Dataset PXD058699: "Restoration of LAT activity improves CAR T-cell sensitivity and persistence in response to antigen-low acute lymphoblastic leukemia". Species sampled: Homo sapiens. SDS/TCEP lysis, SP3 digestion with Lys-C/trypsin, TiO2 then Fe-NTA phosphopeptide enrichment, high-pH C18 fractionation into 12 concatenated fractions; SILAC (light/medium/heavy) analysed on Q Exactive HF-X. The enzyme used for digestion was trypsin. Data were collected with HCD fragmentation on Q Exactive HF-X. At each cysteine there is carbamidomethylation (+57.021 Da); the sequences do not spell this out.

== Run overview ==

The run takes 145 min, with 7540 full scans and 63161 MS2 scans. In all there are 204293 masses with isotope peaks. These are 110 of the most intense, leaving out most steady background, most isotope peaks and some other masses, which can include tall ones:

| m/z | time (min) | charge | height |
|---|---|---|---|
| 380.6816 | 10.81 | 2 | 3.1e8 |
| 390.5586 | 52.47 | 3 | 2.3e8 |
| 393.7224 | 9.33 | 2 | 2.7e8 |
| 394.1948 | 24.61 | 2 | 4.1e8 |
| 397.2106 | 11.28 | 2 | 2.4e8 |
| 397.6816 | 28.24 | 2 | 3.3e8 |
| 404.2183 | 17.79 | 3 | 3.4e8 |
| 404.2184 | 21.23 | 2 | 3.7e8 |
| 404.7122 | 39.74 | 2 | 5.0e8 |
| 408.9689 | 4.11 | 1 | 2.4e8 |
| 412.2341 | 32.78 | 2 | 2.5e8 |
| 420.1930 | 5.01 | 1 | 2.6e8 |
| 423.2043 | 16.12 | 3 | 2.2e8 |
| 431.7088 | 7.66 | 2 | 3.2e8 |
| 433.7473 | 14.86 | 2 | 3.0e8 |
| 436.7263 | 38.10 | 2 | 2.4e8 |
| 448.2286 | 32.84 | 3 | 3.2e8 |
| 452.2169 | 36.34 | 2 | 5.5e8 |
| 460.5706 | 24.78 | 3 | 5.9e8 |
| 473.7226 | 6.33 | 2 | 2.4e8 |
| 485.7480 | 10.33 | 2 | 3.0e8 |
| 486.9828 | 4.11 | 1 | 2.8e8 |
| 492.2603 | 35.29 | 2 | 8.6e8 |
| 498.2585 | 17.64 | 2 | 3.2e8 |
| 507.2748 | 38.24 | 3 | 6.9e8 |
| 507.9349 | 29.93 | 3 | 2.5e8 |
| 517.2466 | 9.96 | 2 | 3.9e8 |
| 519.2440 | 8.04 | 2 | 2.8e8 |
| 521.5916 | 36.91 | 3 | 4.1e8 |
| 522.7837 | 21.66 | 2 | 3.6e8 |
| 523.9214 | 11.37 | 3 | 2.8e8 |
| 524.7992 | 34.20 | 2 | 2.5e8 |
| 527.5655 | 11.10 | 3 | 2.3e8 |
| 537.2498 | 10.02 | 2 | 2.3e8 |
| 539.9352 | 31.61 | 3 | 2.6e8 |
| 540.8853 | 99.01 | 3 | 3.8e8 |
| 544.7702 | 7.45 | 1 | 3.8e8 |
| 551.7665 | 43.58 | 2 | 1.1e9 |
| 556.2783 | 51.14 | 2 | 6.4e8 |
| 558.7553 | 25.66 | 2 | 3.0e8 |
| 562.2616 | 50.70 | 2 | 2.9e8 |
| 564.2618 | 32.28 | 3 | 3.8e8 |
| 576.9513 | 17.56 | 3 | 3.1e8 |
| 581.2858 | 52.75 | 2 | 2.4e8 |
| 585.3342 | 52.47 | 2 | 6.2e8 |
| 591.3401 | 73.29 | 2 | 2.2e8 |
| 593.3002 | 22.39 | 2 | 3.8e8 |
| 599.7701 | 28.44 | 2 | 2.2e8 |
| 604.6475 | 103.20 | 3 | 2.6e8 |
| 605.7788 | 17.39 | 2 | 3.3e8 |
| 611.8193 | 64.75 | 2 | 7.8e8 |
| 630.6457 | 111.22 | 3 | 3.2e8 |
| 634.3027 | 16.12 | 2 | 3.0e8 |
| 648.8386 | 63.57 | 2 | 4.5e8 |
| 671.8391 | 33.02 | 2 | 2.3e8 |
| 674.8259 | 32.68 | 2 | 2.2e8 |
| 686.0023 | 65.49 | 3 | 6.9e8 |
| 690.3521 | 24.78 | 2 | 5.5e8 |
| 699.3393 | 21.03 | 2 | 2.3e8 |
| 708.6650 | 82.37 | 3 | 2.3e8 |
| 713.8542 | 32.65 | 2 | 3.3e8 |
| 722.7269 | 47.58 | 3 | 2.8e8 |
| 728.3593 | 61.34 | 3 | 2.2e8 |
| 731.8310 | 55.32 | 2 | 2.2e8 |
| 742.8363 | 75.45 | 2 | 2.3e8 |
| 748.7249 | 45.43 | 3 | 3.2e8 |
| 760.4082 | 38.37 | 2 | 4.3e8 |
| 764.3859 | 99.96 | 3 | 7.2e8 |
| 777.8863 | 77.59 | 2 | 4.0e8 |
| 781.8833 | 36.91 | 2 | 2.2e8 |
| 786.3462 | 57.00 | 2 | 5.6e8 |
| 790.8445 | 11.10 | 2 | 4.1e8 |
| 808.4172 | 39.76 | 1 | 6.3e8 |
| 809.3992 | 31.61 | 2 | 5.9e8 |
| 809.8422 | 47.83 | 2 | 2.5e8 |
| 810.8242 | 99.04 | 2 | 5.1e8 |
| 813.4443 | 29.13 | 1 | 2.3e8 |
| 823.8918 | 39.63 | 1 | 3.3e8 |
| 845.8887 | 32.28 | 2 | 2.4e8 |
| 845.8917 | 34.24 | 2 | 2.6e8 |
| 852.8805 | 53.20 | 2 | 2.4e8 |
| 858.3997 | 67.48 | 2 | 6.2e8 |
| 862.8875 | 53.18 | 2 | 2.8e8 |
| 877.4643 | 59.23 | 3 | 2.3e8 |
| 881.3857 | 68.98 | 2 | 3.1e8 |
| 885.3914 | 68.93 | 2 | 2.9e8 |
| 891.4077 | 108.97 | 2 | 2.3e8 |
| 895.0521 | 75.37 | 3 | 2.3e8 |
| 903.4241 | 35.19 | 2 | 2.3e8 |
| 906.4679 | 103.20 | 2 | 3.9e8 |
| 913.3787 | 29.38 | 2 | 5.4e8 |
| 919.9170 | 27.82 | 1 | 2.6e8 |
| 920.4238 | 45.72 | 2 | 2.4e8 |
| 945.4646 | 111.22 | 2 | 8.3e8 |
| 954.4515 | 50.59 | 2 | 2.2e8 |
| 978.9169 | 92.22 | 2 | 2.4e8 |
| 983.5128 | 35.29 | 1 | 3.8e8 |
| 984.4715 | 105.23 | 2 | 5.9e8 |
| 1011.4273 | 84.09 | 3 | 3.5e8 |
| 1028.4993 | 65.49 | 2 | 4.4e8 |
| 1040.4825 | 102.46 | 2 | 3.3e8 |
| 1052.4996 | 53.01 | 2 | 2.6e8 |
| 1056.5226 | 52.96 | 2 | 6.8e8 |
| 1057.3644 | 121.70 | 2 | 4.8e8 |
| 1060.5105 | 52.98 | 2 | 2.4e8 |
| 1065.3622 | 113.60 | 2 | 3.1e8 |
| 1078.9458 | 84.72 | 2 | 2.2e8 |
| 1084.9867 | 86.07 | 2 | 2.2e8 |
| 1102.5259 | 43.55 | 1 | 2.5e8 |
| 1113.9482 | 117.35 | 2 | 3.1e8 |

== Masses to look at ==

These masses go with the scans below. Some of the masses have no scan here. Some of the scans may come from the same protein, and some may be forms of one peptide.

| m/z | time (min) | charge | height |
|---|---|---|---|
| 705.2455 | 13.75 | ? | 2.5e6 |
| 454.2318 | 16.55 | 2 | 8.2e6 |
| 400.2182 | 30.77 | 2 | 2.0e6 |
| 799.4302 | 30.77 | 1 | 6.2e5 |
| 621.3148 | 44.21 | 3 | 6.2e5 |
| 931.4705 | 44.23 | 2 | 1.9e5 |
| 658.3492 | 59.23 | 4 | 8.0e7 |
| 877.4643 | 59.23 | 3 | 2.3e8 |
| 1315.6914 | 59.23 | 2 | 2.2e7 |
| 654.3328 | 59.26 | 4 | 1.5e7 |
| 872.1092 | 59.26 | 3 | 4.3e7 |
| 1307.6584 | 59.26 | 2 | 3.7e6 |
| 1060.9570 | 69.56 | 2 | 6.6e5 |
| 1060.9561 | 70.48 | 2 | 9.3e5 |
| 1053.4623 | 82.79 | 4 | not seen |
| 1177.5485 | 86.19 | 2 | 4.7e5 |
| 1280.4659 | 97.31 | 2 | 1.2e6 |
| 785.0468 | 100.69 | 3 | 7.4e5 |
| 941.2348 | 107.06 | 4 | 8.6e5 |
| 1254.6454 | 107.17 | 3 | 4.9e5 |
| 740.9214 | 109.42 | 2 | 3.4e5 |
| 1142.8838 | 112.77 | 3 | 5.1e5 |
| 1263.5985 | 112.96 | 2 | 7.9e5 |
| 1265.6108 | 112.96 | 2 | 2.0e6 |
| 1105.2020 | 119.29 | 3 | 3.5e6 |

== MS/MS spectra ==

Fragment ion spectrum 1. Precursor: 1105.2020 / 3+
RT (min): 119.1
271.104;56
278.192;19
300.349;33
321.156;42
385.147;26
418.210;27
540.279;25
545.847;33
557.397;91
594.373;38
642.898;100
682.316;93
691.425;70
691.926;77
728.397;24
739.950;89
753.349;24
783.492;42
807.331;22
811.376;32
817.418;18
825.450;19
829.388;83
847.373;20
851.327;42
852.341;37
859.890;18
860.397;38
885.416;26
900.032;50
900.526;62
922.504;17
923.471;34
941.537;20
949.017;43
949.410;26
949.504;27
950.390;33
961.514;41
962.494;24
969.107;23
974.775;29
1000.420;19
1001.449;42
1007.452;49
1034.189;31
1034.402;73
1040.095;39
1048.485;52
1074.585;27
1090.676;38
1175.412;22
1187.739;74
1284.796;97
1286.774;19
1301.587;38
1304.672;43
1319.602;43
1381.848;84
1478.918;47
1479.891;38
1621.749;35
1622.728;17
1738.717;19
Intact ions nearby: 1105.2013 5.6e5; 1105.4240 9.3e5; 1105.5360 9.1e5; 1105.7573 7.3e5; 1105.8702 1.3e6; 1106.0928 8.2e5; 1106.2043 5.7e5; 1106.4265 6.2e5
Marked peaks: {"545.847": "y10^2+", "557.397": "y5", "594.373": "y11^2+", "642.898": "y12^2+", "691.425": "y13^2+", "691.926": "y13^2+ M+1", "739.950": "y14^2+", "783.492": "y7", "807.331": "b7", "900.032": "y18-H3PO4^2+", "900.526": "y18-H3PO4^2+ M+1", "949.017": "y18^2+", "949.410": "b9", "1048.485": "b10", "1090.676": "y10", "1187.739": "y11", "1284.796": "y12", "1319.602": "b13-H3PO4", "1381.848": "y13"}
What it could be: {"YPLCSADAAVS(ph)TTPPGS(ph)PPPPPPLPEPPVLK(+4)": 0.40, "YPLCSADAAVSTT(ph)PPGS(ph)PPPPPPLPEPPVLK(+4)": 0.30, "YPLCSADAAVST(ph)TPPGS(ph)PPPPPPLPEPPVLK(+4)": 0.15}
Localization is not certain.
Source protein: Death-inducer obliterator 1 (DIDO1, Q9BTC0)

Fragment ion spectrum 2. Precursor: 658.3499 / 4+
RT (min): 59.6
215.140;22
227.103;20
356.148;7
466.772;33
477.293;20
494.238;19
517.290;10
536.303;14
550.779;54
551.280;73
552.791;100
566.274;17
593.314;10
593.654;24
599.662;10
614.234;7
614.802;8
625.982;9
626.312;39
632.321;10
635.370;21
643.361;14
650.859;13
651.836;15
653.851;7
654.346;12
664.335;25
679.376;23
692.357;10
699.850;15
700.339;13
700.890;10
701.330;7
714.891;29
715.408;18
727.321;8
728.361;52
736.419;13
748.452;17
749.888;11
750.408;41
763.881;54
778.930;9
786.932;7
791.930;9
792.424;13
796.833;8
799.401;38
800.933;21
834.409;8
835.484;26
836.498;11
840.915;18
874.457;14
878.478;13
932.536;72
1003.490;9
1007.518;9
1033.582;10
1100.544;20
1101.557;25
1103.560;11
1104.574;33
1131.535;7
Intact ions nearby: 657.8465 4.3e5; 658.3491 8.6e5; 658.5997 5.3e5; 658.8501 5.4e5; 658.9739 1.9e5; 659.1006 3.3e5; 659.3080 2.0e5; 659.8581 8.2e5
Marked peaks: {"227.103": "int(EP)", "466.772": "y8^2+", "517.290": "y9^2+", "536.303": "y4", "566.274": "b9^2+", "614.802": "b10^2+", "635.370": "y5", "643.361": "y13-H2O^2+", "650.859": "b12-H3PO4^2+", "653.851": "parent-H2O^4+", "654.346": "int(PSLVEQ)", "664.335": "b11^2+", "679.376": "b13-H3PO4^2+", "699.850": "b12^2+", "714.891": "b14-H3PO4^2+", "728.361": "b13^2+", "736.419": "b6-H3PO4", "748.452": "y6", "763.881": "b14^2+", "799.401": "b15^2+", "800.933": "b16-H3PO4^2+", "834.409": "b6", "835.484": "y7", "840.915": "b16-H2O^2+", "932.536": "y8", "1033.582": "y9", "1103.560": "b21-H2O^2+", "1131.535": "b9"}
What it could be: {"R(+6)NS(ph)VER(+6)PAEPVAGAATPSLVEQQK(+4)": 0.99}
Source protein: Death-inducer obliterator 1 (DIDO1, Q9BTC0)

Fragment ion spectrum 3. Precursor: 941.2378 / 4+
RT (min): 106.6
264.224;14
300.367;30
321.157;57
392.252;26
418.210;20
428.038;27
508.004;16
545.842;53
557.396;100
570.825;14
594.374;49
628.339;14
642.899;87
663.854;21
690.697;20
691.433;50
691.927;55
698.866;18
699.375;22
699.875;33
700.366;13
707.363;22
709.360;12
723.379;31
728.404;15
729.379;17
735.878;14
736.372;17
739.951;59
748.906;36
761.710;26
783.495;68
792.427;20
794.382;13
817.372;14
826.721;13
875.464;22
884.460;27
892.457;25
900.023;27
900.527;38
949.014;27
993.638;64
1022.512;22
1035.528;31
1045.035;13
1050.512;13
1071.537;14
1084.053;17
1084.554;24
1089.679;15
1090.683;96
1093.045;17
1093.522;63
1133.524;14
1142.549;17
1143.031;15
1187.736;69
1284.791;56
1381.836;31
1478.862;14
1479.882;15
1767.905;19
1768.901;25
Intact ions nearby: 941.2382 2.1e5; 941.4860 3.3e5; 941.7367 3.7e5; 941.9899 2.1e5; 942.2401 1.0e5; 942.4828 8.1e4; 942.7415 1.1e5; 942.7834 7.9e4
Marked peaks: {"264.224": "y2", "392.252": "y7^2+", "545.842": "y10^2+", "557.396": "y5", "570.825": "b10^2+", "594.374": "y11^2+", "628.339": "b11^2+", "642.899": "y12^2+", "663.854": "b12^2+", "691.433": "y13^2+", "699.375": "b13^2+", "699.875": "b13^2+ M+1", "739.951": "y14^2+", "748.906": "b14^2+", "783.495": "y7", "792.427": "b15^2+", "826.721": "b23^3+", "884.460": "b17-H3PO4^2+", "900.023": "y18-H3PO4^2+", "900.527": "y18-H3PO4^2+ M+1", "949.014": "y18^2+", "993.638": "y9", "1050.512": "b20-NH3^2+", "1090.683": "y10", "1093.522": "b21-H3PO4^2+", "1133.524": "b21-H2O^2+", "1187.736": "y11", "1284.791": "y12", "1381.836": "y13", "1767.905": "b17-H3PO4", "1768.901": "b17-H3PO4 M+1"}
What it could be: {"K(+4)PSK(+4)YPLCSADAAVSTT(ph)PPGS(ph)PPPPPPLPEPPVLK(+4)": 0.70, "K(+4)PSK(+4)YPLCSADAAVS(ph)TTPPGS(ph)PPPPPPLPEPPVLK(+4)": 0.10, "K(+4)PSK(+4)YPLCSADAAVST(ph)TPPGS(ph)PPPPPPLPEPPVLK(+4)": 0.10}
Localization is not certain.
Source protein: Death-inducer obliterator 1 (DIDO1, Q9BTC0)

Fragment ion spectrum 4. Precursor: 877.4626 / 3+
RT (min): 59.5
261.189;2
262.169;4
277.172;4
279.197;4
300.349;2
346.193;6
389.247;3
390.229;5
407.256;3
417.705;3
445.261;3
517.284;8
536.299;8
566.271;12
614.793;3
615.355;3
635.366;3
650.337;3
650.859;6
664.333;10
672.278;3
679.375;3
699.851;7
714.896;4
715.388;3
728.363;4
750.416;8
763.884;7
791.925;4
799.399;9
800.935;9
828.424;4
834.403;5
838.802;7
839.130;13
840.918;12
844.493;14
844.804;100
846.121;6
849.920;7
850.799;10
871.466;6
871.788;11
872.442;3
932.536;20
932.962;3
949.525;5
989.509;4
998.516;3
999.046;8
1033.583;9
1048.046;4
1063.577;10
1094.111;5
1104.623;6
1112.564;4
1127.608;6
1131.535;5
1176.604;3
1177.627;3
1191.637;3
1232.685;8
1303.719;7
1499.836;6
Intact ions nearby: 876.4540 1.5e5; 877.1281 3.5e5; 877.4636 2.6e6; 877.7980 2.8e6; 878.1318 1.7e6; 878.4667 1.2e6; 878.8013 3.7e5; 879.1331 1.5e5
Same neutral mass as scan 2, in a different charge state and at about the same time. The peaks in common include scan 2's b12^2+, b13^2+, b14^2+, b15^2+, y4, y5, y8 and y9.
Marked peaks: {"261.189": "y2-H2O", "262.169": "y2-NH3", "277.172": "b2", "279.197": "y2", "346.193": "b3-H3PO4", "389.247": "y3-H2O", "390.229": "y3-NH3", "407.256": "y3", "417.705": "b6^2+", "445.261": "b4-H3PO4", "517.284": "b9-H3PO4^2+", "536.299": "y4", "566.271": "b9^2+", "614.793": "b10^2+", "635.366": "y5", "650.859": "b12-H3PO4^2+", "664.333": "b11^2+", "672.278": "b5", "679.375": "b13-H3PO4^2+", "699.851": "b12^2+", "714.896": "b14-H3PO4^2+", "728.363": "b13^2+", "750.416": "y15^2+", "763.884": "b14^2+", "799.399": "b15^2+", "800.935": "b16-H3PO4^2+", "834.403": "b6", "840.918": "b16-H2O^2+", "844.804": "parent-H3PO4^3+", "849.920": "b16^2+", "871.466": "parent-H2O^3+", "871.788": "parent-NH3^3+", "932.536": "y8", "932.962": "b18-H2O^2+", "949.525": "b19-H3PO4^2+", "989.509": "b19-H2O^2+", "998.516": "b19^2+", "999.046": "b20-H3PO4^2+", "1033.583": "y9", "1048.046": "b20^2+", "1063.577": "b21-H3PO4^2+", "1094.111": "y21^2+", "1104.623": "y10", "1112.564": "b21^2+", "1127.608": "b22-H3PO4^2+", "1131.535": "b9", "1176.604": "b22^2+", "1191.637": "b23-H3PO4^2+", "1232.685": "y12", "1303.719": "y13", "1499.836": "y15"}
What it could be: {"R(+6)NS(ph)VER(+6)PAEPVAGAATPSLVEQQK(+4)": 0.99}
Source protein: Death-inducer obliterator 1 (DIDO1, Q9BTC0)

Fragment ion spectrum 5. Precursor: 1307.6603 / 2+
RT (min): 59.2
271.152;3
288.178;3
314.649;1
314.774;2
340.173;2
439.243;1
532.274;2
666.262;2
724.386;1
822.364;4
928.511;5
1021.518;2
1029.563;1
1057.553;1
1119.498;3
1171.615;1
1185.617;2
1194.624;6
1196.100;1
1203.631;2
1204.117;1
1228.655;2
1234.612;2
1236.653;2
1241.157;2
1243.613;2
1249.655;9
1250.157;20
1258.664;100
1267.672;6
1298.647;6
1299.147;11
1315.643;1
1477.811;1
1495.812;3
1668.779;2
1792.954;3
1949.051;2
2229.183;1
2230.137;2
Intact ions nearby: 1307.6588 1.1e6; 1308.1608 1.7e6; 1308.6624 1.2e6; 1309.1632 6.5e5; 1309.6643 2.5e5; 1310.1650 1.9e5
Marked peaks: {"271.152": "b2", "340.173": "b3-H3PO4", "439.243": "b4-H3PO4", "532.274": "y4", "666.262": "b5", "724.386": "b6-H3PO4", "822.364": "b6", "928.511": "y8", "1021.518": "b9-H3PO4", "1029.563": "y9", "1057.553": "b21-H3PO4^2+", "1119.498": "b9", "1185.617": "b23-H3PO4^2+", "1228.655": "y12", "1234.612": "b23^2+", "1258.664": "parent-H3PO4^2+", "1298.647": "parent-H2O^2+", "1299.147": "parent-NH3^2+", "1477.811": "y15-H2O", "1495.812": "y15", "1668.779": "b16-H2O", "1792.954": "y18", "1949.051": "y19"}
What it could be: {"RNS(ph)VERPAEPVAGAATPSLVEQQK": 0.99}
Source protein: Death-inducer obliterator 1 (DIDO1, Q9BTC0)

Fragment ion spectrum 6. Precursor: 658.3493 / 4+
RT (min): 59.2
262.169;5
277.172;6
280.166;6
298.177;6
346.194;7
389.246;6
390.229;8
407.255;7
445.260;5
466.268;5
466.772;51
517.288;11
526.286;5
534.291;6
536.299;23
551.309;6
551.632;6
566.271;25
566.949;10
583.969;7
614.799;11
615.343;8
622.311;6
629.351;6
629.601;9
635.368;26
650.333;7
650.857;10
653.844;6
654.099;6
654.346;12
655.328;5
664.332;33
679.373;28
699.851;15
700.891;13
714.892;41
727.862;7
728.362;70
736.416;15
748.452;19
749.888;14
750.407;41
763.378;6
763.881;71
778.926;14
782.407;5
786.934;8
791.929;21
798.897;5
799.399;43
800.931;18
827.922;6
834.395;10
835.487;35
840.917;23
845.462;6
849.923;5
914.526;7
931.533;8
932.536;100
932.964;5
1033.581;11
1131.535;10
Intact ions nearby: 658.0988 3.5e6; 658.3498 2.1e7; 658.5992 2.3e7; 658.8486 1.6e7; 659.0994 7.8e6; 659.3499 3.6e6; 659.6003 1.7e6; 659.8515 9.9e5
Same neutral mass as scan 4, in a different charge state and at about the same time. Recurring here: that scan's b14^2+, b15^2+, b16^2+, y3, y4, y5, y8 and y9.
Marked peaks: {"262.169": "y2-NH3", "277.172": "b2", "280.166": "int(PSL-H2O)", "298.177": "int(PSL)", "346.194": "b3-H3PO4", "389.246": "y3-H2O", "390.229": "y3-NH3", "407.255": "y3", "445.260": "b4-H3PO4", "466.772": "y8^2+", "526.286": "int(PSLVE)", "536.299": "y4", "566.271": "b9^2+", "566.949": "b16^3+", "614.799": "b10^2+", "615.343": "b11-H3PO4^2+", "635.368": "y5", "650.857": "b12-H3PO4^2+", "653.844": "parent-H2O^4+", "654.099": "parent-H2O^4+ M+1", "654.346": "int(PSLVEQ)", "655.328": "b11-H2O^2+", "664.332": "b11^2+", "679.373": "b13-H3PO4^2+", "699.851": "b12^2+", "714.892": "b14-H3PO4^2+", "728.362": "b13^2+", "748.452": "y6", "763.881": "b14^2+", "799.399": "b15^2+", "800.931": "b16-H3PO4^2+", "834.395": "b6", "835.487": "y7", "840.917": "b16-H2O^2+", "849.923": "b16^2+", "914.526": "y8-H2O", "932.536": "y8", "932.964": "b18-H2O^2+", "1033.581": "y9", "1131.535": "b9"}
What it could be: {"R(+6)NS(ph)VER(+6)PAEPVAGAATPSLVEQQK(+4)": 0.99}
Source protein: Death-inducer obliterator 1 (DIDO1, Q9BTC0)

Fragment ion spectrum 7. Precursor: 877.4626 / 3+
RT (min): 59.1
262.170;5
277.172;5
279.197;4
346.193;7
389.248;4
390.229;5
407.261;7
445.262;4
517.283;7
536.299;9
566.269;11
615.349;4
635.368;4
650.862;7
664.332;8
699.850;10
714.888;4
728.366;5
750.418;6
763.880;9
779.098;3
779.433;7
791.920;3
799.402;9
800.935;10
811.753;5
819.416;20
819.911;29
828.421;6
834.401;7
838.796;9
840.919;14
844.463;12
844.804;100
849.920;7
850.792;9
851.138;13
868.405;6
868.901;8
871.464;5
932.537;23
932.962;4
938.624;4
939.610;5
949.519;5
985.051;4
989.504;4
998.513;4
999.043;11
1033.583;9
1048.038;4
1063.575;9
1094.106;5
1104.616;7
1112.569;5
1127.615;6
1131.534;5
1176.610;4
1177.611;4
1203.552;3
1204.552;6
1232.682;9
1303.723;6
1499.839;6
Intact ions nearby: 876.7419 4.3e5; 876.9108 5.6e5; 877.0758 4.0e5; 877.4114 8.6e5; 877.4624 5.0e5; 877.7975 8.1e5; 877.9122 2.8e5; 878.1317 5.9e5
The same precursor as scan 4 and at about the same time. The peaks in common include scan 4's y8, y9, y10, y12, y13, y15, y15^2+ and y21^2+.
Marked peaks: {"262.170": "y2-NH3", "277.172": "b2", "279.197": "y2", "346.193": "b3-H3PO4", "389.248": "y3-H2O", "390.229": "y3-NH3", "407.261": "y3", "445.262": "b4-H3PO4", "517.283": "b9-H3PO4^2+", "536.299": "y4", "566.269": "b9^2+", "615.349": "b11-H3PO4^2+", "635.368": "y5", "650.862": "b12-H3PO4^2+", "664.332": "b11^2+", "699.850": "b12^2+", "714.888": "b14-H3PO4^2+", "728.366": "b13^2+", "750.418": "y15^2+", "763.880": "b14^2+", "799.402": "b15^2+", "800.935": "b16-H3PO4^2+", "834.401": "b6", "840.919": "b16-H2O^2+", "844.804": "parent-H3PO4^3+", "849.920": "b16^2+", "871.464": "parent-H2O^3+", "932.537": "y8", "932.962": "b18-H2O^2+", "949.519": "b19-H3PO4^2+", "989.504": "b19-H2O^2+", "998.513": "b19^2+", "999.043": "b20-H3PO4^2+", "1033.583": "y9", "1048.038": "b20^2+", "1063.575": "b21-H3PO4^2+", "1094.106": "y21^2+", "1104.616": "y10", "1112.569": "b21^2+", "1127.615": "b22-H3PO4^2+", "1131.534": "b9", "1176.610": "b22^2+", "1177.611": "y22^2+", "1232.682": "y12", "1303.723": "y13", "1499.839": "y15"}
What it could be: {"R(+6)NS(ph)VER(+6)PAEPVAGAATPSLVEQQK(+4)": 0.99}
Source protein: Death-inducer obliterator 1 (DIDO1, Q9BTC0)

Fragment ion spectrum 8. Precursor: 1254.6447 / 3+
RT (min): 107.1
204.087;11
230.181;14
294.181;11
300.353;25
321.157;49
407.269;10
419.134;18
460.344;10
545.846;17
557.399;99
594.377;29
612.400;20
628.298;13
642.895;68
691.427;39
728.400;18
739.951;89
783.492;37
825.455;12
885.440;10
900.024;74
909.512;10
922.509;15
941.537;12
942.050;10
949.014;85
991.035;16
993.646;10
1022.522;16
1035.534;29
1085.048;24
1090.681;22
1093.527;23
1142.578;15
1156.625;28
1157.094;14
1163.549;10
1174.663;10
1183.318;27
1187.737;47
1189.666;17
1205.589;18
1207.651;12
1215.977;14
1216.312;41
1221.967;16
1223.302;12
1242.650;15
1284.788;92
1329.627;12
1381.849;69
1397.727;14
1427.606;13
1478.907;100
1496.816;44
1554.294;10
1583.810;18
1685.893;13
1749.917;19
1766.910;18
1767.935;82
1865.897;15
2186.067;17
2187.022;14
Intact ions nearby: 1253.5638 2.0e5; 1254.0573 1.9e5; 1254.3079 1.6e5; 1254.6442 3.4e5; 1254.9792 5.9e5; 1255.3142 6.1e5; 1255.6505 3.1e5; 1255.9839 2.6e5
Marked peaks: {"230.181": "b2", "294.181": "int(PPV)", "407.269": "int(PPVL)", "419.134": "int(PPGS(ph))", "460.344": "y4", "545.846": "y10^2+", "557.399": "y5", "594.377": "y11^2+", "612.400": "b5", "642.895": "y12^2+", "691.427": "y13^2+", "739.951": "y14^2+", "783.492": "y7", "900.024": "y18-H3PO4^2+", "949.014": "y18^2+", "991.035": "y19-NH3^2+", "993.646": "y9", "1090.681": "y10", "1093.527": "b21-H3PO4^2+", "1187.737": "y11", "1221.967": "parent-H3PO4^3+", "1284.788": "y12", "1381.849": "y13", "1397.727": "b13", "1478.907": "y14", "1496.816": "b14", "1554.294": "b30-H3PO4^2+", "1685.893": "y16-NH3", "1767.935": "b17-H3PO4", "1865.897": "b17", "2186.067": "b21-H3PO4"}
What it could be: {"K(+4)PSK(+4)YPLCSADAAVS(ph)TTPPGS(ph)PPPPPPLPEPPVLK(+4)": 0.50, "K(+4)PSK(+4)YPLCSADAAVSTT(ph)PPGS(ph)PPPPPPLPEPPVLK(+4)": 0.25, "K(+4)PSK(+4)YPLCSADAAVST(ph)TPPGS(ph)PPPPPPLPEPPVLK(+4)": 0.15}
Localization is not certain.
Source protein: Death-inducer obliterator 1 (DIDO1, Q9BTC0)

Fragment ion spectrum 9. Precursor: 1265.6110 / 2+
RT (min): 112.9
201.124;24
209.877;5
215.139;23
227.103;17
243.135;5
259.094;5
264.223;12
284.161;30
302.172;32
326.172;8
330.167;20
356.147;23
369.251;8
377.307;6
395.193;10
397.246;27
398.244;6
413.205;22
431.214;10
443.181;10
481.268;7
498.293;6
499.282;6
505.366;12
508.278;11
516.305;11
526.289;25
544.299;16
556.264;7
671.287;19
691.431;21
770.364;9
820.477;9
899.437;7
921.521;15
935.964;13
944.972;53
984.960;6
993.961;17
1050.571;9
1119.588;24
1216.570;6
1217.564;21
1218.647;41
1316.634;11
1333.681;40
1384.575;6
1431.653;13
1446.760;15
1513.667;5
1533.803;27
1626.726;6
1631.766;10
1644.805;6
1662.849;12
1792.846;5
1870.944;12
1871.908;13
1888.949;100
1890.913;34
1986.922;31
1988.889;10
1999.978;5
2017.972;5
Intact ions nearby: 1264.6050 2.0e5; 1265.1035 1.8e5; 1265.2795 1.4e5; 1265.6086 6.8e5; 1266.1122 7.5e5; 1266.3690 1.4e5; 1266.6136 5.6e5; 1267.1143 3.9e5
Marked peaks: {"201.124": "int(LS)", "215.139": "b2", "227.103": "int(EP)", "243.135": "int(LE)", "259.094": "int(EE)", "264.223": "y2", "284.161": "b3-H2O", "302.172": "b3", "330.167": "int(SLE)", "356.147": "int(EPE)", "377.307": "y3", "397.246": "b4-H2O", "443.181": "int(PEES)", "505.366": "y4", "516.305": "a5", "526.289": "b5-H2O", "544.299": "b5", "556.264": "int(PEESL)", "671.287": "int(PEESLD)", "691.431": "y6", "820.477": "y7", "899.437": "b8", "921.521": "y8", "944.972": "y17-H3PO4^2+", "984.960": "y17-H2O^2+", "993.961": "y17^2+", "1050.571": "y9", "1119.588": "y10-H3PO4", "1217.564": "y10", "1218.647": "y11-H3PO4", "1316.634": "y11", "1333.681": "y12-H3PO4", "1431.653": "y12", "1446.760": "y13-H3PO4", "1533.803": "y14-H3PO4", "1631.766": "y14", "1662.849": "y15-H3PO4", "1888.949": "y17-H3PO4", "1986.922": "y17", "2017.972": "y18-H3PO4"}
What it could be: {"TLSLEPEESLDVS(ph)ETEGEQILK(+4)": 0.99}
Source protein: Sorting nexin-16 (SNX16, P57768)

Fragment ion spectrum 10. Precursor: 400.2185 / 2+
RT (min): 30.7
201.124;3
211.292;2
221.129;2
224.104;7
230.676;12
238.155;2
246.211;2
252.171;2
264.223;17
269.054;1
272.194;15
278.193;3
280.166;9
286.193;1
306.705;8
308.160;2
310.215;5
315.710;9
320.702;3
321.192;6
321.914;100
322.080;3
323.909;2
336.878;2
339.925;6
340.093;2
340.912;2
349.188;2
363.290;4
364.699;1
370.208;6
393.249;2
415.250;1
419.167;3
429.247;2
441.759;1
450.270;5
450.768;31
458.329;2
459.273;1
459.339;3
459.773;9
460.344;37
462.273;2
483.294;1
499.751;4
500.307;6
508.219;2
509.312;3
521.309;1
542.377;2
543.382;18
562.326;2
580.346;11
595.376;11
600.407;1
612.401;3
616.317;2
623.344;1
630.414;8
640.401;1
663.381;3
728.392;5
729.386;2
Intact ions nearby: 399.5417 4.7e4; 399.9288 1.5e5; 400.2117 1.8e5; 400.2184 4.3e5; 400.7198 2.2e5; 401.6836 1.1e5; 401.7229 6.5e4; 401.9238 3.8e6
Marked peaks: {"230.676": "y4^2+", "246.211": "y2-H2O", "264.223": "y2", "272.194": "y5-H3PO4^2+", "310.215": "int(PVL)", "315.710": "y6-H3PO4^2+", "322.080": "b3-H2O", "340.093": "b3", "363.290": "y3", "364.699": "y6^2+", "460.344": "y4", "543.382": "y5-H3PO4", "623.344": "y5-H2O", "630.414": "y6-H3PO4", "728.392": "y6"}
What it could be: {"AST(ph)PVLK(+4)": 0.95}
Source protein: Transducin-like enhancer protein 1 (TLE1, Q04724)

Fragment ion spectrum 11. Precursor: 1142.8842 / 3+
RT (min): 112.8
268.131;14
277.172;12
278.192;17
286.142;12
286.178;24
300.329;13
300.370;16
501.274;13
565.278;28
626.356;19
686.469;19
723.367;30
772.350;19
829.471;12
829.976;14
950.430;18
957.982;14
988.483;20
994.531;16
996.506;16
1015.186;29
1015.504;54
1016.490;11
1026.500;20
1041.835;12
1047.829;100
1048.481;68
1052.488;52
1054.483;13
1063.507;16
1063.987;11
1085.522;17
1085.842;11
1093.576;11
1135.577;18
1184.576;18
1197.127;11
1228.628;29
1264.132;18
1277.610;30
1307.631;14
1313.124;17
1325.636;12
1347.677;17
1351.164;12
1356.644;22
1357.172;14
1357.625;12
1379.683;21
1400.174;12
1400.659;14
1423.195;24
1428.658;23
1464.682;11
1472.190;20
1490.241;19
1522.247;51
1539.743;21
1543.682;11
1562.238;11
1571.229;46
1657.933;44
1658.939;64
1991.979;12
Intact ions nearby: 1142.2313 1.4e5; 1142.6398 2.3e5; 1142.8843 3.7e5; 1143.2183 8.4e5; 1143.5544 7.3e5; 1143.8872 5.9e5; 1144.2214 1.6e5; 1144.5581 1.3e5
Marked peaks: {"268.131": "int(PTS-H2O)", "286.142": "int(PTS)", "286.178": "b3", "565.278": "y5", "772.350": "y14^2+", "950.430": "y18^2+", "957.982": "y19-H3PO4^2+", "988.483": "y10-CH4SO", "1047.829": "y31^3+", "1052.488": "y10", "1063.507": "y20^2+", "1085.522": "y32^3+", "1135.577": "y22-H3PO4^2+", "1184.576": "y22^2+", "1228.628": "y24-H3PO4^2+", "1264.132": "y25-H3PO4^2+", "1277.610": "y24^2+", "1313.124": "y25^2+", "1351.164": "y27-H3PO4^2+", "1356.644": "y26^2+", "1379.683": "y28-H3PO4^2+", "1400.174": "y27^2+", "1428.658": "y28^2+", "1472.190": "y29^2+", "1522.247": "y31-H3PO4^2+", "1543.682": "y14", "1562.238": "y31-H2O^2+", "1571.229": "y31^2+"}
What it could be: {"TALPTSGSSAGELELLAGEVPARS(ph)PGAFDM(ox)SGVR": 0.90}
Source protein: Epsin-1 (EPN1, Q9Y6I3)

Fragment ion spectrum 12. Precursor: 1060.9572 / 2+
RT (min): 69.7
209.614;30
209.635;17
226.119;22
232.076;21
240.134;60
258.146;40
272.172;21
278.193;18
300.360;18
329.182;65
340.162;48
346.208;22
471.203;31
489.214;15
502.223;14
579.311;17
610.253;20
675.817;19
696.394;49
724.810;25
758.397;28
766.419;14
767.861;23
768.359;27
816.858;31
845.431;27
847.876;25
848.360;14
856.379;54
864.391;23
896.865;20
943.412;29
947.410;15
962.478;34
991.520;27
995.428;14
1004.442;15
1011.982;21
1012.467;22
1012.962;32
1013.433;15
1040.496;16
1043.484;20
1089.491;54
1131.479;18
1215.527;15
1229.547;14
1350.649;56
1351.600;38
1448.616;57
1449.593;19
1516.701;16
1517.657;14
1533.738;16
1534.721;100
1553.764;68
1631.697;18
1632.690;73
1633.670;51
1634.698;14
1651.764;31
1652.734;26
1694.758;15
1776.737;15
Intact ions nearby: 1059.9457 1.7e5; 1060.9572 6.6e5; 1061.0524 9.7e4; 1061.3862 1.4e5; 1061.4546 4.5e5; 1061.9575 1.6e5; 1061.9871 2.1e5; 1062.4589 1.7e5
Marked peaks: {"226.119": "int(PQ)", "232.076": "int(AC)", "240.134": "b3-H2O", "258.146": "b3", "329.182": "b4", "471.203": "b5-H2O", "489.214": "b5", "502.223": "y4", "675.817": "y12-H3PO4^2+", "724.810": "y12^2+", "758.397": "y7-H3PO4", "767.861": "y14-H3PO4^2+", "768.359": "y14-H3PO4^2+ M+1", "816.858": "y14^2+", "845.431": "y8-H3PO4", "847.876": "y15-H3PO4^2+", "856.379": "y7", "896.865": "y15^2+", "943.412": "y8", "1013.433": "b10-H2O", "1350.649": "y12-H3PO4", "1448.616": "y12", "1534.721": "y14-H3PO4", "1632.690": "y14", "1694.758": "y15-H3PO4"}
What it could be: {"GSLACPSPTCFSPQES(ph)PSK(+4)": 0.50, "GSLACPSPTCFSPQESPS(ph)K(+4)": 0.35}
Localization is not certain.
Source protein: G protein-regulated inducer of neurite outgrowth 1 (GPRIN1, Q7Z2K8)

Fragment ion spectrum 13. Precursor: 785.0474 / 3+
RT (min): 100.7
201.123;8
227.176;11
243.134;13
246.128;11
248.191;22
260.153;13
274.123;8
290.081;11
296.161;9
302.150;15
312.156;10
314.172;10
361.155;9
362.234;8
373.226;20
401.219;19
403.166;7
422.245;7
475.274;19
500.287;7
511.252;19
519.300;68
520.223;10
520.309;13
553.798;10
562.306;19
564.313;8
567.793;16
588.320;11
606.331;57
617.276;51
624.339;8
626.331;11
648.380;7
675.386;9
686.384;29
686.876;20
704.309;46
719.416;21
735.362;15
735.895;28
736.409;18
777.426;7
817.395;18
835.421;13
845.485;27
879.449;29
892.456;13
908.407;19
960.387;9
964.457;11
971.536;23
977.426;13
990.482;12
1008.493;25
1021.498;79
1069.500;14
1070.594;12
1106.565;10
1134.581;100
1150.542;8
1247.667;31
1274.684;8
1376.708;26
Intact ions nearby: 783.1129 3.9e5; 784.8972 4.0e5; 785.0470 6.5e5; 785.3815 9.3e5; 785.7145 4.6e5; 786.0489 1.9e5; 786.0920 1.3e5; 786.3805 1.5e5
Marked peaks: {"201.123": "int(LS)", "227.176": "b2", "243.134": "int(EL)", "246.128": "int(CL-CO)", "260.153": "y5-H3PO4^2+", "274.123": "int(CL)", "290.081": "int(EC)", "361.155": "int(CLS)", "403.166": "int(LEC)", "422.245": "y4-H3PO4", "511.252": "b9^2+", "519.300": "y5-H3PO4", "520.223": "y4", "567.793": "b10^2+", "606.331": "y6-H3PO4", "617.276": "y5", "624.339": "b11^2+", "648.380": "b6", "704.309": "y6", "719.416": "y7-H3PO4", "777.426": "b7", "817.395": "y7", "879.449": "y8-H3PO4", "892.456": "b8", "908.407": "y15-H2O^2+", "977.426": "y8", "1008.493": "y9-H3PO4", "1021.498": "b9", "1134.581": "b10", "1247.667": "b11", "1376.708": "b12"}
What it could be: {"IIGVHQEDELLECLSPATS(ph)R(+6)": 0.75, "IIGVHQEDELLECLSPAT(ph)SR(+6)": 0.20}
Localization is not certain.
Source protein: Ubiquitin carboxyl-terminal hydrolase 7 (USP7, Q93009)

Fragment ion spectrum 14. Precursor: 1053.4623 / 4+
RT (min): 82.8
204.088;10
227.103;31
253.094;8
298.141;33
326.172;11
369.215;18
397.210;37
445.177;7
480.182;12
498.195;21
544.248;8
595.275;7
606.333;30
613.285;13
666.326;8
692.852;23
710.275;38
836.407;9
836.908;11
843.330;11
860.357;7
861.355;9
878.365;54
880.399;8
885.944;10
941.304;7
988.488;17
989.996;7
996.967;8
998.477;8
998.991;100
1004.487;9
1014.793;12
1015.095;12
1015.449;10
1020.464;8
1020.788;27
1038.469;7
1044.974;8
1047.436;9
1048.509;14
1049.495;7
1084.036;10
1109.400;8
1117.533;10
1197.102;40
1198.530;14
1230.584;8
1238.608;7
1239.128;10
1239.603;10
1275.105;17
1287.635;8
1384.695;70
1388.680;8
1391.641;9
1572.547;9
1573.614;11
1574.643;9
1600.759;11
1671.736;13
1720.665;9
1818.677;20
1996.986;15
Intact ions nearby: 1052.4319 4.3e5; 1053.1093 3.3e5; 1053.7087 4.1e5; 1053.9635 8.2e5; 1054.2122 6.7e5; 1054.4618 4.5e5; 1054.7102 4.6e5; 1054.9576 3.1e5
Marked peaks: {"227.103": "int(PE)", "253.094": "b2", "298.141": "int(PEA)", "326.172": "int(VPE)", "397.210": "int(PEAV)", "445.177": "int(M(ox)PEA)", "480.182": "b5-H2O", "498.195": "b5", "606.333": "y5", "613.285": "int(PEVASE)", "666.326": "y19^3+", "692.852": "y13^2+", "710.275": "b7", "836.407": "y16^2+", "836.908": "y16^2+ M+1", "860.357": "b9-H2O", "878.365": "b9", "885.944": "y17^2+", "988.488": "y9", "989.996": "y19-H2O^2+", "998.991": "y19^2+", "1048.509": "y20^2+", "1084.036": "y21^2+", "1117.533": "y10", "1197.102": "y23^2+", "1287.635": "y12", "1384.695": "y13", "1572.547": "b15", "1573.614": "b16-H3PO4", "1600.759": "y15", "1720.665": "b17-H3PO4", "1818.677": "b17", "1996.986": "y19"}
What it could be: {"HDSSAPDPAPDS(ph)ADEVM(ox)PEAVPEVASEPGLESASHPNVDR(+6)": 0.90}
Source protein: Death-inducer obliterator 1 (DIDO1, Q9BTC0)

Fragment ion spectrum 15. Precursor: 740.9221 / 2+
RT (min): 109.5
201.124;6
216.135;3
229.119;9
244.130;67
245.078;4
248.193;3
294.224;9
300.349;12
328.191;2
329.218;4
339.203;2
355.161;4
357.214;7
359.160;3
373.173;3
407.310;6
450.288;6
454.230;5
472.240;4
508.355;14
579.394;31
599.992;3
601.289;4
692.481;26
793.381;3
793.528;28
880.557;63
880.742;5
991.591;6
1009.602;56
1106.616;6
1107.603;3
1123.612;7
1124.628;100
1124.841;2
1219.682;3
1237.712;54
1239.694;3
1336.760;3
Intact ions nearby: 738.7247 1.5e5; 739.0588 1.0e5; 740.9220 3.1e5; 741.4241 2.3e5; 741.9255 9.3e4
Marked peaks: {"201.124": "int(LD-CO)", "216.135": "a3", "229.119": "int(LD)", "244.130": "b3", "245.078": "int(DE)", "294.224": "y2", "329.218": "a4", "339.203": "b4-H2O", "357.214": "b4", "407.310": "y3", "454.230": "b5-H2O", "472.240": "b5", "508.355": "y4", "579.394": "y5", "601.289": "b6", "692.481": "y6", "793.528": "y7", "880.557": "y8", "991.591": "y9-H2O", "1009.602": "y9", "1106.616": "y10-H2O", "1107.603": "y10-NH3", "1124.628": "y10", "1237.712": "y11"}
What it could be: {"SGVLDESTIATILR(+6)": 0.99}
Source protein: Serine/threonine-protein kinase OSR1 (OXSR1, O95747)

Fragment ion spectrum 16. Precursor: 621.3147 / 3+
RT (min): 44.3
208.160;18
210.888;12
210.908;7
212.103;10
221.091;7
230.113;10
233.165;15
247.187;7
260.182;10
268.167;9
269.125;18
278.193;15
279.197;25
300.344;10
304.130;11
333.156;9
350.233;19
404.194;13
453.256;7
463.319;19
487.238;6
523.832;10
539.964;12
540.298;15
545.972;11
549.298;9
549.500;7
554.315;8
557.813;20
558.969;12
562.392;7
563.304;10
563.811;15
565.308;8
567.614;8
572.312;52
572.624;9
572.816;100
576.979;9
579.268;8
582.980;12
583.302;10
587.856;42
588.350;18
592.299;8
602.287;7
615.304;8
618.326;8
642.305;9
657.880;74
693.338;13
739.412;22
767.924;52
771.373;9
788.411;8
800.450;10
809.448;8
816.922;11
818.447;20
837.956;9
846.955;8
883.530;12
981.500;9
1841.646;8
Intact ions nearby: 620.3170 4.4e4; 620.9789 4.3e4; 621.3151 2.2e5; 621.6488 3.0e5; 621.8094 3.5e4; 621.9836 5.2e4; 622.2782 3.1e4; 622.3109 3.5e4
Marked peaks: {"208.160": "y2", "212.103": "b3-H2O", "230.113": "b3", "269.125": "b4-H2O", "279.197": "y3", "350.233": "y4", "463.319": "y5", "562.392": "y6", "587.856": "y11^2+", "615.304": "parent-H2O^3+", "657.880": "y13-H3PO4^2+", "739.412": "y14-H3PO4^2+", "767.924": "y15-H3PO4^2+", "788.411": "y14^2+", "816.922": "y15^2+", "818.447": "y16-H3PO4^2+", "846.955": "y17-H3PO4^2+"}
What it could be: {"AGTGYAS(ph)PDR(+6)THVLAAGK(+4)": 0.95}
Source protein: WD repeat-containing protein 62 (WDR62, O43379)

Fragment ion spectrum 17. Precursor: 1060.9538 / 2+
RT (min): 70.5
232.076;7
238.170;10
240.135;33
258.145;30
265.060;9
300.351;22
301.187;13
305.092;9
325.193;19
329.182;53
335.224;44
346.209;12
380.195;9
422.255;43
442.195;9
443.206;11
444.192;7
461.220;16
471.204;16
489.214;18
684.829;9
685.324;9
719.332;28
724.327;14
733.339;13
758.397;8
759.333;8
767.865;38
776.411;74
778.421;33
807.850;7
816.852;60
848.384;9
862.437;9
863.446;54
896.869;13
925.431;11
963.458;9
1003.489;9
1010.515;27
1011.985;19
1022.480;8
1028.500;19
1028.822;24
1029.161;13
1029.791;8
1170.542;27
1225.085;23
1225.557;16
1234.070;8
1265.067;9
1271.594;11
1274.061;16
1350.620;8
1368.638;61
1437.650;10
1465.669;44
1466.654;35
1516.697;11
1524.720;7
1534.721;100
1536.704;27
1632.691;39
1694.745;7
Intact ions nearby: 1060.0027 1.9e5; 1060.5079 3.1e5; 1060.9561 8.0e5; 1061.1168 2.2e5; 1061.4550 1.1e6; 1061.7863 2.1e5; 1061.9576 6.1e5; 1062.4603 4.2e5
Marked peaks: {"232.076": "int(AC)", "238.170": "y2", "240.135": "b3-H2O", "258.145": "b3", "265.060": "int(PS(ph))", "301.187": "a4", "329.182": "b4", "335.224": "y3", "422.255": "y4", "442.195": "int(SPQE)", "461.220": "a5", "471.204": "b5-H2O", "489.214": "b5", "684.829": "y12^2+", "719.332": "y13-H3PO4^2+", "758.397": "y7-H2O", "767.865": "y14-H3PO4^2+", "776.411": "y7", "807.850": "y14-H2O^2+", "816.852": "y14^2+", "863.446": "y8", "896.869": "y15^2+", "1010.515": "y9", "1170.542": "y10", "1271.594": "y11", "1350.620": "y12-H2O", "1368.638": "y12", "1437.650": "y13-H3PO4", "1534.721": "y14-H3PO4", "1632.691": "y14", "1694.745": "y15-H3PO4"}
What it could be: {"GSLACPS(ph)PTCFSPQESPSK(+4)": 0.99}
Source protein: G protein-regulated inducer of neurite outgrowth 1 (GPRIN1, Q7Z2K8)

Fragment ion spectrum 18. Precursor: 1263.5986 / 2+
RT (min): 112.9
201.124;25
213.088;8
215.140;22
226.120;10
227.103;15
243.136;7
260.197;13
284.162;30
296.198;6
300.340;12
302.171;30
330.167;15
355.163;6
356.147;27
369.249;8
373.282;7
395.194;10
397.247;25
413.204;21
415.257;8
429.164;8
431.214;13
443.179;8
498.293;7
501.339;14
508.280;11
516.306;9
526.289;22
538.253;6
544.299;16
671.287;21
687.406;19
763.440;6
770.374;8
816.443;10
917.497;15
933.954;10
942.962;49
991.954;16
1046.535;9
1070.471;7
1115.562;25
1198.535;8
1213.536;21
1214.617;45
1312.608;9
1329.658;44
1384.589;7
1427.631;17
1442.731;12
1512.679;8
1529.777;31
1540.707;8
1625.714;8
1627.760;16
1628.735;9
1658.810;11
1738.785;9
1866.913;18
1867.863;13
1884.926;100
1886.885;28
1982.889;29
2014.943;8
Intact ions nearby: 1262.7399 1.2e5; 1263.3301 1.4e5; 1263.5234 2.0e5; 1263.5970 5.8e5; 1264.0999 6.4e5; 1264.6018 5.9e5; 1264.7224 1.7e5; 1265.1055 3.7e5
Relative to scan 9, the neutral mass is about 4.02 Da lighter. Recurring here: scan 9's b2, b3 and b5. Moved by the same mass: scan 9's y2 to 260.197, y3 to 373.282, y4 to 501.339, y6 to 687.406, y7 to 816.443.
Marked peaks: {"201.124": "int(LS)", "215.140": "b2", "227.103": "int(EP)", "243.136": "int(LE)", "260.197": "y2", "284.162": "b3-H2O", "302.171": "b3", "330.167": "int(SLE)", "356.147": "int(EPE)", "373.282": "y3", "397.247": "b4-H2O", "415.257": "b4", "443.179": "int(PEES)", "501.339": "y4", "516.306": "a5", "526.289": "b5-H2O", "544.299": "b5", "671.287": "int(PEESLD)", "687.406": "y6", "816.443": "y7", "917.497": "y8", "942.962": "y17-H3PO4^2+", "991.954": "y17^2+", "1046.535": "y9", "1115.562": "y10-H3PO4", "1213.536": "y10", "1214.617": "parent-H3PO4^2+", "1312.608": "y11", "1329.658": "y12-H3PO4", "1427.631": "y12", "1442.731": "y13-H3PO4", "1529.777": "y14-H3PO4", "1540.707": "y13", "1627.760": "y14", "1658.810": "y15-H3PO4", "1738.785": "y15-H2O", "1884.926": "y17-H3PO4", "1982.889": "y17"}
What it could be: {"TLSLEPEESLDVS(ph)ETEGEQILK": 0.99}
Source protein: Sorting nexin-16 (SNX16, P57768)

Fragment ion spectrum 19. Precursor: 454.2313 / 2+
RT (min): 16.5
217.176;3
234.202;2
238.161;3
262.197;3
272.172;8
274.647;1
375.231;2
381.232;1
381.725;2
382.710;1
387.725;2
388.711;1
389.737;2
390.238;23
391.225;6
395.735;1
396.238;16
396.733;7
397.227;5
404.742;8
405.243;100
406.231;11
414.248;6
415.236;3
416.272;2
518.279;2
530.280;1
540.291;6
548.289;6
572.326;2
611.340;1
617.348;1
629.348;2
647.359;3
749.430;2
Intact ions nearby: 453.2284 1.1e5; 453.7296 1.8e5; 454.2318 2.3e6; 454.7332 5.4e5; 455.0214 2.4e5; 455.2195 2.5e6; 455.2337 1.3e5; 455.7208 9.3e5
Marked peaks: {"234.202": "a2", "238.161": "y2", "262.197": "b2", "274.647": "y6-H3PO4^2+", "405.243": "parent-H3PO4^2+", "416.272": "b4", "548.289": "y6-H3PO4", "572.326": "b6-H3PO4", "629.348": "b7-H3PO4", "647.359": "y7-H3PO4"}
What it could be: {"R(+6)VPGSS(ph)GR(+6)": 0.50, "R(+6)VPGS(ph)SGR(+6)": 0.40}
Localization is not certain.
Source protein: Serine/threonine-protein kinase OSR1 (OXSR1, O95747)

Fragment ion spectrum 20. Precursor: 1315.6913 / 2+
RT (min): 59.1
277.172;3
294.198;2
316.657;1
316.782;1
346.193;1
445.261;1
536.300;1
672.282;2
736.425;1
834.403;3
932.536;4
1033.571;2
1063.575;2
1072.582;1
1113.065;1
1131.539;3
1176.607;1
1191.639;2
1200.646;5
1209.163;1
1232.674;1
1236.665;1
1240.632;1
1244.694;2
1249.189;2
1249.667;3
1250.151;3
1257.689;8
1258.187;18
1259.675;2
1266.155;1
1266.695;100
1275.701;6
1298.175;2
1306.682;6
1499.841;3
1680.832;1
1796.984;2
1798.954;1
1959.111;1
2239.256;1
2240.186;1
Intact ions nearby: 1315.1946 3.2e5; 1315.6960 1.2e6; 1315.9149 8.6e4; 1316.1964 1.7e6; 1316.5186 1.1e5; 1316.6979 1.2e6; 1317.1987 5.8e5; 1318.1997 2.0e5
Same neutral mass as scan 6, at another charge and at about the same time. The peaks in common include scan 6's b2, b6, b9, y4, y8 and y9.
Marked peaks: {"277.172": "b2", "346.193": "b3-H3PO4", "445.261": "b4-H3PO4", "536.300": "y4", "672.282": "b5", "736.425": "b6-H3PO4", "834.403": "b6", "932.536": "y8", "1033.571": "y9", "1063.575": "b21-H3PO4^2+", "1131.539": "b9", "1176.607": "b22^2+", "1191.639": "b23-H3PO4^2+", "1232.674": "y12", "1240.632": "b23^2+", "1266.695": "parent-H3PO4^2+", "1306.682": "parent-H2O^2+", "1499.841": "y15", "1680.832": "b16-H2O", "1796.984": "y18", "1959.111": "y19"}
What it could be: {"R(+6)NS(ph)VER(+6)PAEPVAGAATPSLVEQQK(+4)": 0.99}
Source protein: Death-inducer obliterator 1 (DIDO1, Q9BTC0)

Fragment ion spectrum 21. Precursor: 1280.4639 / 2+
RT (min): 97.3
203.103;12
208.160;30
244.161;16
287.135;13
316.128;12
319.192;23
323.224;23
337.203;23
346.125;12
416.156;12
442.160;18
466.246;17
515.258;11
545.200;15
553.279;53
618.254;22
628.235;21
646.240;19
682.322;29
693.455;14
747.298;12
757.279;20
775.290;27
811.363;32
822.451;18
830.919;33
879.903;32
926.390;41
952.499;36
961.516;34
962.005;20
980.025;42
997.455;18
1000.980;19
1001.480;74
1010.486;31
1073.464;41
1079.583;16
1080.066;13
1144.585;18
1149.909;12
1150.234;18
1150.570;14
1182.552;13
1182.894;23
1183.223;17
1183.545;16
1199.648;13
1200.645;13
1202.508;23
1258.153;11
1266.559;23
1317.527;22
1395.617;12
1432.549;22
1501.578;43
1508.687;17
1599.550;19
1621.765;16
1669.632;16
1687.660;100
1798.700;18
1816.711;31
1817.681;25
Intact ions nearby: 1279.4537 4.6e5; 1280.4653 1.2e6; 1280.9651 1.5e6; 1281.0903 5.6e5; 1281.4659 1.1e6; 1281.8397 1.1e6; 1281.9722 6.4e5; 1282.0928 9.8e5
Marked peaks: {"203.103": "a2", "208.160": "y2", "316.128": "int(WE)", "319.192": "y3-H2O", "337.203": "y3", "346.125": "b3", "416.156": "int(DGGW)", "442.160": "b5-H2O", "466.246": "y4", "553.279": "y5", "628.235": "b6-H2O", "682.322": "y6", "747.298": "a7", "757.279": "b7-H2O", "775.290": "b7", "811.363": "y7", "926.390": "y8", "1073.464": "y9", "1202.508": "y10", "1317.527": "y11", "1432.549": "y12", "1501.578": "y13-H3PO4", "1599.550": "y13", "1687.660": "y14-H3PO4", "1816.711": "y15-H3PO4"}
What it could be: {"TEDGGWEWS(ph)DDEFDEESEEGK(+4)": 0.99}
Source protein: Serine/threonine-protein kinase OSR1 (OXSR1, O95747)

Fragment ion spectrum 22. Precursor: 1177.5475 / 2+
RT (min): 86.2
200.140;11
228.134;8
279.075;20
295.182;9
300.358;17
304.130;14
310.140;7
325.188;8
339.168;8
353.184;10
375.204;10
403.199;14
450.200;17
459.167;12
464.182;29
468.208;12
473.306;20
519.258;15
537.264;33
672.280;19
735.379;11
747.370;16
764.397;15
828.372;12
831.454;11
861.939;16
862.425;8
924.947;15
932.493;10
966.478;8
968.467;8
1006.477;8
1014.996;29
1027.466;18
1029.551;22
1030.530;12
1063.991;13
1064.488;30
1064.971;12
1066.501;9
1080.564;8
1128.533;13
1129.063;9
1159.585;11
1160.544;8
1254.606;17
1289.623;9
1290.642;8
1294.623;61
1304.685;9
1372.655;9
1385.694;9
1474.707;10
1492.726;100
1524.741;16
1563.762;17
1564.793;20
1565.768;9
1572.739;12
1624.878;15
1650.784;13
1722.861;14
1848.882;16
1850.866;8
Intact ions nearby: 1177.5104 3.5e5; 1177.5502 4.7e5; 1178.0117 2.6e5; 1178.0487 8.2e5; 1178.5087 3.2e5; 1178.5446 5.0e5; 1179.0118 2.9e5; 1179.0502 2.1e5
Marked peaks: {"200.140": "a2", "228.134": "b2", "279.075": "int(PT(ph))", "325.188": "b3", "353.184": "int(PTPG)", "464.182": "y4", "672.280": "y6", "764.397": "b8-H3PO4", "828.372": "y8", "924.947": "y19^2+", "966.478": "y20-H3PO4^2+", "1014.996": "y21-H3PO4^2+", "1027.466": "y10", "1063.991": "y21^2+", "1064.488": "y21^2+ M+1", "1294.623": "y13", "1474.707": "y15-H2O", "1492.726": "y15", "1563.762": "y16", "1650.784": "y17", "1848.882": "y19"}
What it could be: {"NLPT(ph)PTSAPTPGLAQGVHAPSTC": 0.98}
Source protein: WD repeat-containing protein 62 (WDR62, O43379)

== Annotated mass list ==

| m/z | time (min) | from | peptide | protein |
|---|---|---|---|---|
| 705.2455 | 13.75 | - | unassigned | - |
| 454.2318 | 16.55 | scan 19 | R(+6)VPGSS(ph)GR(+6) (site uncertain) | OXSR1 |
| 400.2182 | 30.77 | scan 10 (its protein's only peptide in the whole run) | AST(ph)PVLK(+4) | TLE1 (rests on one peptide) |
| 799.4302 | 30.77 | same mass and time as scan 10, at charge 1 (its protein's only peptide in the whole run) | AST(ph)PVLK(+4) | TLE1 (rests on one peptide) |
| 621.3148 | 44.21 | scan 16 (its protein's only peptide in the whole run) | AGTGYAS(ph)PDR(+6)THVLAAGK(+4) | WDR62 (rests on one peptide) |
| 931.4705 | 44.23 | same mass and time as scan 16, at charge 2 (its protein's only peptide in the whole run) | AGTGYAS(ph)PDR(+6)THVLAAGK(+4) | WDR62 (rests on one peptide) |
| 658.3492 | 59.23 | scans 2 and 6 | R(+6)NS(ph)VER(+6)PAEPVAGAATPSLVEQQK(+4) | DIDO1 |
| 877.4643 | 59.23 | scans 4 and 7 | R(+6)NS(ph)VER(+6)PAEPVAGAATPSLVEQQK(+4) | DIDO1 |
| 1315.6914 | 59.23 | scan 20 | R(+6)NS(ph)VER(+6)PAEPVAGAATPSLVEQQK(+4) | DIDO1 |
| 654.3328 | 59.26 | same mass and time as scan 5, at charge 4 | RNS(ph)VERPAEPVAGAATPSLVEQQK | DIDO1 |
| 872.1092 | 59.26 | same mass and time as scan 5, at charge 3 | RNS(ph)VERPAEPVAGAATPSLVEQQK | DIDO1 |
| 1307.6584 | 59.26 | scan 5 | RNS(ph)VERPAEPVAGAATPSLVEQQK | DIDO1 |
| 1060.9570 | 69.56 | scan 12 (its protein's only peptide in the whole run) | GSLACPSPTCFSPQES(ph)PSK(+4) (site uncertain) | GPRIN1 (rests on one peptide) |
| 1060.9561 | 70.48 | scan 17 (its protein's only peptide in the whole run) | GSLACPS(ph)PTCFSPQESPSK(+4) | GPRIN1 (rests on one peptide) |
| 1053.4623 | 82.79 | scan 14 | HDSSAPDPAPDS(ph)ADEVM(ox)PEAVPEVASEPGLESASHPNVDR(+6) | DIDO1 |
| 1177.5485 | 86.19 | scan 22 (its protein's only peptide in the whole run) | NLPT(ph)PTSAPTPGLAQGVHAPSTC | WDR62 (rests on one peptide) |
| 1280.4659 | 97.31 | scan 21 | TEDGGWEWS(ph)DDEFDEESEEGK(+4) | OXSR1 |
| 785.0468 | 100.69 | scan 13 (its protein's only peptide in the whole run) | IIGVHQEDELLECLSPATS(ph)R(+6) (site uncertain) | USP7 (rests on one peptide) |
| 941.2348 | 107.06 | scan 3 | K(+4)PSK(+4)YPLCSADAAVSTT(ph)PPGS(ph)PPPPPPLPEPPVLK(+4) (site uncertain) | DIDO1 |
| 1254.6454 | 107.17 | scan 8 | K(+4)PSK(+4)YPLCSADAAVS(ph)TTPPGS(ph)PPPPPPLPEPPVLK(+4) (site uncertain) | DIDO1 |
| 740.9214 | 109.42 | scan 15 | SGVLDESTIATILR(+6) | OXSR1 |
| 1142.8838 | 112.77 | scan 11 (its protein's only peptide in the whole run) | TALPTSGSSAGELELLAGEVPARS(ph)PGAFDM(ox)SGVR | EPN1 (rests on one peptide) |
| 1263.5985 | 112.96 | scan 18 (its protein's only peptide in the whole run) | TLSLEPEESLDVS(ph)ETEGEQILK | SNX16 (rests on one peptide) |
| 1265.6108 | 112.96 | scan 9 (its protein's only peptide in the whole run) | TLSLEPEESLDVS(ph)ETEGEQILK(+4) | SNX16 (rests on one peptide) |
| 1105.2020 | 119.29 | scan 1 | YPLCSADAAVS(ph)TTPPGS(ph)PPPPPPLPEPPVLK(+4) (site uncertain) | DIDO1 |

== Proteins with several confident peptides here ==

- Scans 1, 2, 3, 4, 5, 6, 7, 8, 14 and 20: 4 peptides of Death-inducer obliterator 1 (DIDO1, Q9BTC0). These scans cover residues 887-926, 1240-1274 and 1454-1477 of its 2240 residues.
- Scans 15, 19 and 21: 3 peptides of Serine/threonine-protein kinase OSR1 (OXSR1, O95747). These scans cover residues 115-128, 320-327 and 331-351 of its 527 residues.
- Scans 16 and 22: 2 peptides of WD repeat-containing protein 62 (WDR62, O43379). These scans cover residues 1138-1155 and 1188-1210 of its 1518 residues.